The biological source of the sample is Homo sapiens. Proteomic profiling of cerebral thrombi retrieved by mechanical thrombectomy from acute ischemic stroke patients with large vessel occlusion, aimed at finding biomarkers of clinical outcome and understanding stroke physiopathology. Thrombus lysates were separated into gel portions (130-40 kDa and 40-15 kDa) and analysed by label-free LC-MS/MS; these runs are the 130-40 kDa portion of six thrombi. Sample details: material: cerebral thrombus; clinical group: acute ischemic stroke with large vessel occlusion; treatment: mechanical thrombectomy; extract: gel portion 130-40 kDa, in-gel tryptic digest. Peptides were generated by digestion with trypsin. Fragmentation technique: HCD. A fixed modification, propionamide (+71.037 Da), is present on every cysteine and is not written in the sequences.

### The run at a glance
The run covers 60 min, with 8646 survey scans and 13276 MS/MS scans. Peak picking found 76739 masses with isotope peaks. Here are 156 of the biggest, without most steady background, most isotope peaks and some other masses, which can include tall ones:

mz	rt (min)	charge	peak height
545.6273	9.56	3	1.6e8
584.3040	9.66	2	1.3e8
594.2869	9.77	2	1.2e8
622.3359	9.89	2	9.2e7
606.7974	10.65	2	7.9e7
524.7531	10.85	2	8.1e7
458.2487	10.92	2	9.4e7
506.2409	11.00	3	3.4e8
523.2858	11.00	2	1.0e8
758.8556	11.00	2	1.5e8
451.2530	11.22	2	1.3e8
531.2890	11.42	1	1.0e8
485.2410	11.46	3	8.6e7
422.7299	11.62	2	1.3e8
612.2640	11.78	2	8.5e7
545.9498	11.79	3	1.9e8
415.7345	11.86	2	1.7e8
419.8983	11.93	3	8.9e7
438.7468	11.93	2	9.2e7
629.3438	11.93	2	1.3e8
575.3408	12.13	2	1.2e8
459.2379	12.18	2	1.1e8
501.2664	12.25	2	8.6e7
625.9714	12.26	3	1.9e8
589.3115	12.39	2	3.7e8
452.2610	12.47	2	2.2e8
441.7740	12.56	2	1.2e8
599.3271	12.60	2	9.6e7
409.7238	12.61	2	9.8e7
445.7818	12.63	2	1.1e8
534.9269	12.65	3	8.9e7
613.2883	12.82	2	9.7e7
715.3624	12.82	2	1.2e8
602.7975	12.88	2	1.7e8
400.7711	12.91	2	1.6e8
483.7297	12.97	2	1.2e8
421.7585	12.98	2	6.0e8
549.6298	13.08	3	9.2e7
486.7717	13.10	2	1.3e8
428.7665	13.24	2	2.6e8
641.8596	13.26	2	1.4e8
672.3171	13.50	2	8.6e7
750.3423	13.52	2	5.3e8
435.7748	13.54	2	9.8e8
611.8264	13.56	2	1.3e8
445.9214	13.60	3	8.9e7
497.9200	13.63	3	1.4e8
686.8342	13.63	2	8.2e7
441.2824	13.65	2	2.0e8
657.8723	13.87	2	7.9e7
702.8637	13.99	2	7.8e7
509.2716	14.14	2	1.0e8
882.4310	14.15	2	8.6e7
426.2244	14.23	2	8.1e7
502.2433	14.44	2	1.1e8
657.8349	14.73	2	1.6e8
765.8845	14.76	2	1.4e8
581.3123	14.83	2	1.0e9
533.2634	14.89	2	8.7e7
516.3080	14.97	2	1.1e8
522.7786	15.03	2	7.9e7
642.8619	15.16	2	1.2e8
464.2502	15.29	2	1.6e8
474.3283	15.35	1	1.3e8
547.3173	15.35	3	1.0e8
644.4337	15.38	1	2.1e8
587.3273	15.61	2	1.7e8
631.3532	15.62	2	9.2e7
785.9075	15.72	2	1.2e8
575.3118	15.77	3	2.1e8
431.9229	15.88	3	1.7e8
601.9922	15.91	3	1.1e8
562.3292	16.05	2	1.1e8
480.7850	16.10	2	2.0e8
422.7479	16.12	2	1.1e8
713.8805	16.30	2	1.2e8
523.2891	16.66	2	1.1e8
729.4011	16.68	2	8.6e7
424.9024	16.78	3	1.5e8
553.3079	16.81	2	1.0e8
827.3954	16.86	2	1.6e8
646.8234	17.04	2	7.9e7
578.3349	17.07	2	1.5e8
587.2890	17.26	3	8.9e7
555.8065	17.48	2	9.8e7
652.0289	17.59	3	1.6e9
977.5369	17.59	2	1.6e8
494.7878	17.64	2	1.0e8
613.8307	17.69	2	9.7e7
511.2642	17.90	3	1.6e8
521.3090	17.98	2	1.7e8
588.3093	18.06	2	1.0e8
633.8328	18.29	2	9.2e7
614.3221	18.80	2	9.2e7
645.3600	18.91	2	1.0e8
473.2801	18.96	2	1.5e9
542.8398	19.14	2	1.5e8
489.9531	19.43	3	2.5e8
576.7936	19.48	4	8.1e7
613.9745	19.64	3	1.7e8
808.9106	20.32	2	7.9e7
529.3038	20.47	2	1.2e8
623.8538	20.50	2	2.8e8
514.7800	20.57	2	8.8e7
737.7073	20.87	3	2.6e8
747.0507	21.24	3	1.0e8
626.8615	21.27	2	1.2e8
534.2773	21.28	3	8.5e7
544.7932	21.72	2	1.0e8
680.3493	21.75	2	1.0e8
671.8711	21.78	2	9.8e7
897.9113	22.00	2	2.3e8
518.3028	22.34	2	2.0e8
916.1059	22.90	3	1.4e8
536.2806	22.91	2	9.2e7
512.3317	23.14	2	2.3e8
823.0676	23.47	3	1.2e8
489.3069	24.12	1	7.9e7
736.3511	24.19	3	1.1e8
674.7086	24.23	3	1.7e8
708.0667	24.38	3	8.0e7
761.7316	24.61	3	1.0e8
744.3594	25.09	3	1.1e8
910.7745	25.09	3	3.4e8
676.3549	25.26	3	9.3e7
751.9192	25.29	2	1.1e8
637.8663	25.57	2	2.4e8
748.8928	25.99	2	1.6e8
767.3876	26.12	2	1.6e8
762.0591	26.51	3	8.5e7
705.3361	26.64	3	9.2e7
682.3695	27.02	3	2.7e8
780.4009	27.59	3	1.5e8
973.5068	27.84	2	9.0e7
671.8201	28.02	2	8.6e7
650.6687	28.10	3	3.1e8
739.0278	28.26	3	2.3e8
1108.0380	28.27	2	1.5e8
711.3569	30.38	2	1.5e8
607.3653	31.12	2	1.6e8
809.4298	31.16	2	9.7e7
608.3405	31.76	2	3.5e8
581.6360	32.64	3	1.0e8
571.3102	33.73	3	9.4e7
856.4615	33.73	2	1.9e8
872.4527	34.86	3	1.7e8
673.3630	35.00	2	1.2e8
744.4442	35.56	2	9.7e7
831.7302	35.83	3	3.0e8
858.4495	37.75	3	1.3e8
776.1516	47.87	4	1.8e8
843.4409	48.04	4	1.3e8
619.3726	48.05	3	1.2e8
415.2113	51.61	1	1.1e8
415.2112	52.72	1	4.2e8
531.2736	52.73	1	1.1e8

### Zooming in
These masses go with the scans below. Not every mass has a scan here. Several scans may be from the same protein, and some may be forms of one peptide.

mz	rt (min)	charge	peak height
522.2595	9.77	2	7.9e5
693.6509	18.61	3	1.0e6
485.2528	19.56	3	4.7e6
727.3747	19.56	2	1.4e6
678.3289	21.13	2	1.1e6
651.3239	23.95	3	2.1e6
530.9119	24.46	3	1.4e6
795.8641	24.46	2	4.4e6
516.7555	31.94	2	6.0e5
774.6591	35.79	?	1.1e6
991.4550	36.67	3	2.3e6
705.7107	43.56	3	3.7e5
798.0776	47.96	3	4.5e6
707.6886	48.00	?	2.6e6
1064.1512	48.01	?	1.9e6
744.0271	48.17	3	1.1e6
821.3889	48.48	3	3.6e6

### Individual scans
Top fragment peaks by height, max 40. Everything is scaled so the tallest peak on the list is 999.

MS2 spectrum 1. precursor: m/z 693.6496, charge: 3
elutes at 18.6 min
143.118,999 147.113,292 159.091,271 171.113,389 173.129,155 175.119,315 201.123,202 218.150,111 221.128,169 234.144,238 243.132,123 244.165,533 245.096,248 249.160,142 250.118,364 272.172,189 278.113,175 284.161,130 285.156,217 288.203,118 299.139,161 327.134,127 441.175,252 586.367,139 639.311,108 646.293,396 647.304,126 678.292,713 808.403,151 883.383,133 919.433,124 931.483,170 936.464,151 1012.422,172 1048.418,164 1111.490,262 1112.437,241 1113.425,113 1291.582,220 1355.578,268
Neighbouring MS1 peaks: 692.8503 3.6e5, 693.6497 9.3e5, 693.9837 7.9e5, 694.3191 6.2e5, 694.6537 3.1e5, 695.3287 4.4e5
Peak assignments: 143.12 is a2; 147.11 is y1; 171.11 is b2; 244.17 is y2; 245.10 is int(PM[+15.9949]); 250.12 is int(NY-CO); 278.11 is int(NY); 285.16 is b3; 299.14 is int(YY-CO); 327.13 is int(YY); 441.18 is int(NYY); 639.31 is y5; 646.29 is y11-CH4SO^2; 678.29 is y11^2; 883.38 is y7; 1012.42 is y8; 1111.49 is y9; 1291.58 is y11-CH4SO; 1355.58 is y11
Putative peptide: GLNYYLPM[+15.9949]VEEDEHEPK
Certainty: very strong
Other candidates: n/a
Protein: Spectrin alpha chain, erythrocytic 1 (SPTA1, P02549)

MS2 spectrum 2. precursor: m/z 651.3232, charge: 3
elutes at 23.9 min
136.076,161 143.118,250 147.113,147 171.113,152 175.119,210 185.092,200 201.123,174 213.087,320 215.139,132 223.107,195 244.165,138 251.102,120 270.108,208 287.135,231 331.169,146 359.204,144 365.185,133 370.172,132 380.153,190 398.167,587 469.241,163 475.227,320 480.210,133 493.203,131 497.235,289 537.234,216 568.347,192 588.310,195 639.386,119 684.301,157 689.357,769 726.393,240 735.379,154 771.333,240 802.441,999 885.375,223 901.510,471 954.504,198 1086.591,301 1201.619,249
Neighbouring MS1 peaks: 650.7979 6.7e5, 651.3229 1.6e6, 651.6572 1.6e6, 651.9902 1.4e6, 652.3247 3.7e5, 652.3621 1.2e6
Peak assignments: 147.11 is y1; 365.19 is y3; 469.24 is b8-NH3^2; 480.21 is y4; 537.23 is y5; 684.30 is y6; 726.39 is b6; 771.33 is y7; 885.38 is y8; 954.50 is b8
Putative peptide: KHEAFLLDLNSFGDSMK
Certainty: very strong
Other candidates: n/a
Protein: Spectrin alpha chain, erythrocytic 1 (SPTA1, P02549)

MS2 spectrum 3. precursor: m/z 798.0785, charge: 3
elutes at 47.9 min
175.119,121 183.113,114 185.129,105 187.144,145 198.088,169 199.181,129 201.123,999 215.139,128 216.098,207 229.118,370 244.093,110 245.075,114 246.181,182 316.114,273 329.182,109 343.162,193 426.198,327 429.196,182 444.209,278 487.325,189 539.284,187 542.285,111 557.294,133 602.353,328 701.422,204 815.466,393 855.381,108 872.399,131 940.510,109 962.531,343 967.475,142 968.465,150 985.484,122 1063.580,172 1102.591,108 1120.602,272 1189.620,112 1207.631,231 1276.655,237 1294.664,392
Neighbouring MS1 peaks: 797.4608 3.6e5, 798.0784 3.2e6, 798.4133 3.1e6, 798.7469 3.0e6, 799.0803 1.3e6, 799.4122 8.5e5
Peak assignments: 185.13 is int(LA); 187.14 is int(TL-CO); 198.09 is int(NT-H2O); 201.12 is a2; 215.14 is int(TL); 216.10 is int(NT); 229.12 is b2; 244.09 is int(DQ); 245.08 is int(ED); 246.18 is y2; 316.11 is int(AED); 329.18 is int(LNT); 343.16 is b3; 426.20 is b4-H2O; 429.20 is int(LAED); 444.21 is b4; 487.33 is y4; 539.28 is b5-H2O; 557.29 is b5; 602.35 is y5; 701.42 is y6; 815.47 is y7; 855.38 is b8-NH3; 872.40 is b8; 962.53 is y8; 967.48 is b9-H2O; 968.47 is b9-NH3; 985.48 is b9; 1063.58 is y9; 1102.59 is y10-H2O; 1120.60 is y10; 1189.62 is y11-H2O; 1207.63 is y11; 1276.66 is y12-H2O; 1294.66 is y12
Putative peptide: DLNTLAEDLLSSGTFNVDQIVK
Certainty: very strong
Other candidates: n/a
Protein: Spectrin alpha chain, erythrocytic 1 (SPTA1, P02549)

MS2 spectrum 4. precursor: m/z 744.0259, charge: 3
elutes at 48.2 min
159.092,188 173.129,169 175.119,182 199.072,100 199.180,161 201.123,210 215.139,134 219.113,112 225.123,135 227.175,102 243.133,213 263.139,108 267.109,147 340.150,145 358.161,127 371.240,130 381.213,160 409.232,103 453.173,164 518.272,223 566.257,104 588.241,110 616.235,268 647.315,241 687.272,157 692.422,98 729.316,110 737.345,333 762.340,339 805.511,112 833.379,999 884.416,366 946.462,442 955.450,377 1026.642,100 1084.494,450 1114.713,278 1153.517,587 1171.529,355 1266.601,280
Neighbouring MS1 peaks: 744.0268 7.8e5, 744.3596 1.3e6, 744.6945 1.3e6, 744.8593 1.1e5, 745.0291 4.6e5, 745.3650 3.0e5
Peak assignments: 199.18 is int(LI-CO); 201.12 is y2-NH3; 215.14 is a2; 219.11 is int(FA); 225.12 is b2-H2O; 227.18 is int(LI); 243.13 is b2; 267.11 is int(EH); 340.15 is b3-H2O; 358.16 is b3; 381.21 is y3; 453.17 is int(ADEH); 518.27 is y4; 647.32 is y5; 737.35 is b6; 762.34 is y6; 833.38 is y7; 884.42 is b7; 946.46 is y8; 955.45 is b8; 1084.49 is b9; 1153.52 is b10-H2O; 1171.53 is b10; 1266.60 is b11-H2O
Putative peptide: [+27.9949]-ITDLEHFAESLIADEHYAK
Certainty: moderate
Other candidates: IT[+27.9949]DLEHFAESLIADEHYAK [very weak]
The site of the modification is ambiguous.
Protein: Spectrin alpha chain, erythrocytic 1 (SPTA1, P02549)

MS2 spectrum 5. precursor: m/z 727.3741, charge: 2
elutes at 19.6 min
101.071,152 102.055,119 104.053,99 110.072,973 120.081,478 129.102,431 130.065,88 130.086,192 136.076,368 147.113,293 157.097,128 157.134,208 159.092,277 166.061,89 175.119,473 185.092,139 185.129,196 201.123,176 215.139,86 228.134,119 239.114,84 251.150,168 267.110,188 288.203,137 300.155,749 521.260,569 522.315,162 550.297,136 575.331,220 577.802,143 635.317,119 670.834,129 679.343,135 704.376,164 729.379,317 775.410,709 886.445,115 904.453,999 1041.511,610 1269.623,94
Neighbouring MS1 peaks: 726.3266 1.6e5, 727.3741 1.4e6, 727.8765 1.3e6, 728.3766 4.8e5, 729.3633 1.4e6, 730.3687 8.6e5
Peak assignments: 102.06 is Imm-E; 110.07 is Imm-H; 157.13 is a2; 159.09 is Imm-W; 175.12 is y1; 185.13 is b2; 239.11 is int(HE-CO); 251.15 is int(LH); 267.11 is int(HE); 288.20 is y2; 300.16 is b3; 521.26 is y8^2; 550.30 is b5; 575.33 is y4; 577.80 is y9^2; 635.32 is y10^2; 670.83 is y11^2; 679.34 is b6; 704.38 is y5; 775.41 is y6; 886.45 is y7-H2O; 904.45 is y7; 1041.51 is y8; 1269.62 is y10
Putative peptide: LADLHEAETWIR
Certainty: very strong
Other candidates: n/a
Protein: Spectrin alpha chain, erythrocytic 1 (SPTA1, P02549)

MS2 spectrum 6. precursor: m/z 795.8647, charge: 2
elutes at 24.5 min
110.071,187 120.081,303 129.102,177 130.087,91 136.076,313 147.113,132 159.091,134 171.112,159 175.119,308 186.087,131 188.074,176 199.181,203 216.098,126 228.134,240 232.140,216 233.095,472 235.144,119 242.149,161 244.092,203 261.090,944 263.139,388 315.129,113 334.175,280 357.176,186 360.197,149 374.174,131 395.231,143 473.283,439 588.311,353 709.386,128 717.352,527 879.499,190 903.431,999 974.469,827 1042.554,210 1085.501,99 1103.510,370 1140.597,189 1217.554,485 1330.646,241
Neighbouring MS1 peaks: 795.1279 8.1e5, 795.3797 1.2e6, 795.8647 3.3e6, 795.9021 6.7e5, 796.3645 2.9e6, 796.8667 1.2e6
Peak assignments: 159.09 is Imm-W; 175.12 is y1; 186.09 is int(QG); 216.10 is int(NE-CO); 228.13 is int(LN); 232.14 is y2; 233.10 is a2; 242.15 is int(LQ); 244.09 is int(NE); 261.09 is b2; 315.13 is int(NEA); 357.18 is int(ELN); 360.20 is y3; 374.17 is b3; 473.28 is y4; 588.31 is y5; 717.35 is y6; 903.43 is y7; 974.47 is y8; 1085.50 is y9-H2O; 1103.51 is y9; 1217.55 is y10; 1330.65 is y11
Putative peptide: MELNEAWEDLQGR
Certainty: very strong
Other candidates: n/a
Protein: Spectrin alpha chain, erythrocytic 1 (SPTA1, P02549)

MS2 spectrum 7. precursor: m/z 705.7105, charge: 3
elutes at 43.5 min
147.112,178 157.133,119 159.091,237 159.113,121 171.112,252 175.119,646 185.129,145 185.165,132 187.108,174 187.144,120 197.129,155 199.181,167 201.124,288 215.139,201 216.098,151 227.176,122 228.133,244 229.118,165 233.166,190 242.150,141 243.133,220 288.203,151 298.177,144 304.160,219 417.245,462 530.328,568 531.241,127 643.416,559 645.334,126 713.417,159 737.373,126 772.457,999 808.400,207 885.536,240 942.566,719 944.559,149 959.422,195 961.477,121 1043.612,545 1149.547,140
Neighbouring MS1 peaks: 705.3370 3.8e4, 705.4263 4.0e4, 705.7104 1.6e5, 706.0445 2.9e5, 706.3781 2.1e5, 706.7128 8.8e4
Peak assignments: 157.13 is int(LA-CO); 159.11 is a2; 171.11 is int(GI); 175.12 is y1; 185.13 is int(LA); 187.11 is b2; 187.14 is int(LT-CO); 197.13 is int(LT-H2O); 199.18 is int(IL-CO); 201.12 is int(DL-CO); 215.14 is int(LT); 216.10 is int(SQ); 227.18 is int(IL); 229.12 is int(DL); 243.13 is int(EL); 304.16 is y2; 417.25 is y3; 530.33 is y4; 531.24 is b5; 643.42 is y5; 772.46 is y6; 885.54 is y7; 942.57 is y8; 959.42 is b9; 1043.61 is y9
Putative peptide: VSSQELAEDLTGIEILLER
Certainty: very strong
Other candidates: n/a
Protein: Spectrin alpha chain, erythrocytic 1 (SPTA1, P02549)

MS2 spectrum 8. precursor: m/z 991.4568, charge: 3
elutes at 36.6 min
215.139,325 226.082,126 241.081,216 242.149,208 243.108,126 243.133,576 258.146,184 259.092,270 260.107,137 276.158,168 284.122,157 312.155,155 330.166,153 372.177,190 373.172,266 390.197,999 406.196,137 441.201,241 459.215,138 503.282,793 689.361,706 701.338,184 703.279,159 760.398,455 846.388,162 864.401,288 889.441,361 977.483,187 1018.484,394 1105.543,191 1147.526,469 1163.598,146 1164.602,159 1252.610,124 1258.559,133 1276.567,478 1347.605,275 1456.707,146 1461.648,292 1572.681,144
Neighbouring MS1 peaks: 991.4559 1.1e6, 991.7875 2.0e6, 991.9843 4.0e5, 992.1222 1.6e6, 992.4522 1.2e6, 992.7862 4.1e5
Peak assignments: 215.14 is a2; 241.08 is int(EE-H2O); 242.15 is int(LQ); 243.11 is int(QN); 243.13 is b2; 258.15 is y2-H2O; 259.09 is int(EE); 260.11 is int(MQ); 276.16 is y2; 312.16 is int(ESL-H2O); 330.17 is int(ESL); 372.18 is b3; 373.17 is y3-NH3; 390.20 is y3; 406.20 is int(LEY); 441.20 is b4-H2O; 503.28 is y4; 689.36 is y5; 701.34 is b6; 760.40 is y6; 846.39 is b7-H2O; 864.40 is b7; 889.44 is y7; 977.48 is b8; 1018.48 is y8; 1105.54 is b9; 1147.53 is y9; 1252.61 is b10; 1258.56 is y10-H2O; 1276.57 is y10; 1347.61 is y11; 1461.65 is y12; 1572.68 is y13-NH3
Putative peptide: LEESLEYLQFMQNAEEEEAWINEK
Certainty: very strong
Other candidates: n/a
Protein: Spectrin alpha chain, erythrocytic 1 (SPTA1, P02549)

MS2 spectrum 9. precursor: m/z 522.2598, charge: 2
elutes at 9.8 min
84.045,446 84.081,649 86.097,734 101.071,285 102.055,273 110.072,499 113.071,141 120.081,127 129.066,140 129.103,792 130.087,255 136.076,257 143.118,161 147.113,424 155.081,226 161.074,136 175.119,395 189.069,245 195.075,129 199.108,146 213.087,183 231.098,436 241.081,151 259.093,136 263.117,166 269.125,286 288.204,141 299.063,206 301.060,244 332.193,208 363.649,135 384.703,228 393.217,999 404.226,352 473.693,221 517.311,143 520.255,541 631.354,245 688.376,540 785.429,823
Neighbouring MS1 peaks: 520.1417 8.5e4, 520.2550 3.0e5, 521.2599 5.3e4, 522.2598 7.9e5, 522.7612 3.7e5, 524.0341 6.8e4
Peak assignments: 84.05 is Imm-E-H2O; 86.10 is Imm-L/I; 101.07 is Imm-Q; 102.06 is a1; 155.08 is int(PG); 175.12 is y1; 231.10 is a2; 241.08 is b2-H2O; 259.09 is b2; 269.13 is int(PGN); 384.70 is y7-NH3^2; 393.22 is y7^2; 404.23 is y3; 517.31 is y4; 631.35 is y5; 688.38 is y6; 785.43 is y7
Putative peptide: EEPGNITQR
Certainty: very strong
Other candidates: n/a
Protein: Spectrin alpha chain, erythrocytic 1 (SPTA1, P02549)

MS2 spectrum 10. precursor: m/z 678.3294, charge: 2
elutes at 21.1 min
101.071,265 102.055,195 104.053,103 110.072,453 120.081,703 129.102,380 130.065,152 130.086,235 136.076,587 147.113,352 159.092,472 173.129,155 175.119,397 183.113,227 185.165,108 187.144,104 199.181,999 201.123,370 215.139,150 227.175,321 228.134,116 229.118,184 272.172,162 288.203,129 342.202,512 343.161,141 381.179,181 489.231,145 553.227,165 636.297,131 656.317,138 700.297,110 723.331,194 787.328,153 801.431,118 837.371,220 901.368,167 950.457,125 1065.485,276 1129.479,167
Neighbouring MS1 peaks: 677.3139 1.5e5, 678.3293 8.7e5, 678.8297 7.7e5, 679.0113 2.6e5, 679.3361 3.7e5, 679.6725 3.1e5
Peak assignments: 104.05 is Imm-M; 120.08 is Imm-F; 129.10 is y1-H2O; 130.09 is y1-NH3; 147.11 is y1; 199.18 is a2; 201.12 is int(LD-CO); 227.18 is b2; 228.13 is int(LN); 229.12 is int(LD); 342.20 is b3; 343.16 is int(DLN); 381.18 is y3; 489.23 is y5-CH4SO; 553.23 is y5; 636.30 is y6-CH4SO; 700.30 is y6; 723.33 is y7-CH4SO; 787.33 is y7; 837.37 is y8-CH4SO; 901.37 is y8; 950.46 is y9-CH4SO; 1065.49 is y10-CH4SO; 1129.48 is y10
Putative peptide: LLDLNSFGDSM[+15.9949]K
Certainty: very strong
Other candidates: n/a
Protein: Spectrin alpha chain, erythrocytic 1 (SPTA1, P02549)

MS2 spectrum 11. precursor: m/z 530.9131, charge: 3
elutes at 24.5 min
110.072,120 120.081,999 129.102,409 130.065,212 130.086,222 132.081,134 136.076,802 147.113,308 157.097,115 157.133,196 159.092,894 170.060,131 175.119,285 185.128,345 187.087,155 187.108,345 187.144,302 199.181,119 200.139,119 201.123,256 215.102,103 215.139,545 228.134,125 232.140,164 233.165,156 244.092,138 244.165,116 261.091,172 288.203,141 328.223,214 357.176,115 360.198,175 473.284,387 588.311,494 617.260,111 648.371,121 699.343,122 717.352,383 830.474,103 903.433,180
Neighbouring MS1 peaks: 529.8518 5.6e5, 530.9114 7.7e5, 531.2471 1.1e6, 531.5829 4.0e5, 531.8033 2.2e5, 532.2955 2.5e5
The same neutral mass as scan 6, at another charge and at about the same time. The peaks in common include that scan's b2, y1, y2, y3, y4, y5, y6 and y7.
Peak assignments: 159.09 is Imm-W; 175.12 is y1; 232.14 is y2; 261.09 is b2; 357.18 is int(ELN); 360.20 is y3; 473.28 is y4; 588.31 is y5; 617.26 is b5; 699.34 is y6-H2O; 717.35 is y6; 903.43 is y7
Putative peptide: MELNEAWEDLQGR
Certainty: very strong
Other candidates: n/a
Protein: Spectrin alpha chain, erythrocytic 1 (SPTA1, P02549)

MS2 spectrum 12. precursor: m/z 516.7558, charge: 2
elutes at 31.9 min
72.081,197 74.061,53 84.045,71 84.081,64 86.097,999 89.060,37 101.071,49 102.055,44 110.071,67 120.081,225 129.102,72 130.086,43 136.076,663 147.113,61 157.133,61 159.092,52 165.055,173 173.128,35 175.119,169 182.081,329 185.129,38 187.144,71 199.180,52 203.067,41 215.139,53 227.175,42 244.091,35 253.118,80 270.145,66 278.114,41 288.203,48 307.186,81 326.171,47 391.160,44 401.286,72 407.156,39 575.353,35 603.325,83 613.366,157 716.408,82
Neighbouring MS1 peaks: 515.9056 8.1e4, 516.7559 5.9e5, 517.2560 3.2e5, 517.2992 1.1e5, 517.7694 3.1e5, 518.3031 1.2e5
Peak assignments: 84.05 is Imm-E-H2O; 86.10 is Imm-L/I; 102.06 is Imm-E; 120.08 is Imm-F; 136.08 is Imm-Y; 157.13 is int(LA-CO); 182.08 is y1; 185.13 is int(LA); 199.18 is int(LL-CO); 227.18 is int(LL); 244.09 is int(NE); 253.12 is y2; 278.11 is b2; 391.16 is int(NEF); 407.16 is b3
Putative peptide: YNEFLLAY
Certainty: very weak
Other candidates: n/a
Protein: Spectrin alpha chain, erythrocytic 1 (SPTA1, P02549), if the peptide is right

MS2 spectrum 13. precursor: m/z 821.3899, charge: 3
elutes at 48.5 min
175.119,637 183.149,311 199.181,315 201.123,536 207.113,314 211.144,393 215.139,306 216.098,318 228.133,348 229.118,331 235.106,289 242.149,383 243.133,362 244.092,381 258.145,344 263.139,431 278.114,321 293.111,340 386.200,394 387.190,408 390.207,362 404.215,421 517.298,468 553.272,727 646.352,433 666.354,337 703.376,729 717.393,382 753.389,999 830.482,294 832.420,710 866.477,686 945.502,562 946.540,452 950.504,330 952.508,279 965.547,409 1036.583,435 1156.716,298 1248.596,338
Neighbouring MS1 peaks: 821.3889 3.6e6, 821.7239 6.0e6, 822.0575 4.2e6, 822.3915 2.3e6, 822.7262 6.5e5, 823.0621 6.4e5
Peak assignments: 244.09 is int(AGD); 258.15 is y2-H2O; 278.11 is b2; 386.20 is y3-H2O; 387.19 is y3-NH3; 404.22 is y3; 517.30 is y4; 703.38 is y5; 832.42 is y6; 945.50 is y7; 1248.60 is y10
Putative peptide: YNEFLLAYEAGDMLEWIQEK
Certainty: strong
Other candidates: n/a
Protein: Spectrin alpha chain, erythrocytic 1 (SPTA1, P02549)

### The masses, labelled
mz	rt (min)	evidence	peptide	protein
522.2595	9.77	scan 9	EEPGNITQR	SPTA1
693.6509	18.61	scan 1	GLNYYLPM[+15.9949]VEEDEHEPK	SPTA1
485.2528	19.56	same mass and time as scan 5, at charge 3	LADLHEAETWIR	SPTA1
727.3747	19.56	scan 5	LADLHEAETWIR	SPTA1
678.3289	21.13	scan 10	LLDLNSFGDSM[+15.9949]K	SPTA1
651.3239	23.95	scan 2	KHEAFLLDLNSFGDSMK	SPTA1
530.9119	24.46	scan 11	MELNEAWEDLQGR	SPTA1
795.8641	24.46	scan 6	MELNEAWEDLQGR	SPTA1
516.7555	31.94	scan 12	YNEFLLAY (only a guess)	SPTA1, if the peptide is right
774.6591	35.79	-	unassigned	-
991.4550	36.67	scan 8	LEESLEYLQFMQNAEEEEAWINEK	SPTA1
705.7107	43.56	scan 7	VSSQELAEDLTGIEILLER	SPTA1
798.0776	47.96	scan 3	DLNTLAEDLLSSGTFNVDQIVK	SPTA1
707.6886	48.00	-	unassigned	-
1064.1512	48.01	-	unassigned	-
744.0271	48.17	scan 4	[+27.9949]-ITDLEHFAESLIADEHYAK (site uncertain)	SPTA1
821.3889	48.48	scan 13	YNEFLLAYEAGDMLEWIQEK	SPTA1

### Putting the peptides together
- Scans 1, 2, 3, 4, 5, 6, 7, 8, 9, 10, 11 and 13: 11 peptides of Spectrin alpha chain, erythrocytic 1 (SPTA1, P02549). These scans cover residues 905-916, 940-956, 1048-1056, 1082-1101, 1265-1277, 1312-1330, 1450-1468, 1665-1686, 1815-1838 and 2302-2318 of its 2419 residues. Scan 12 may belong here too.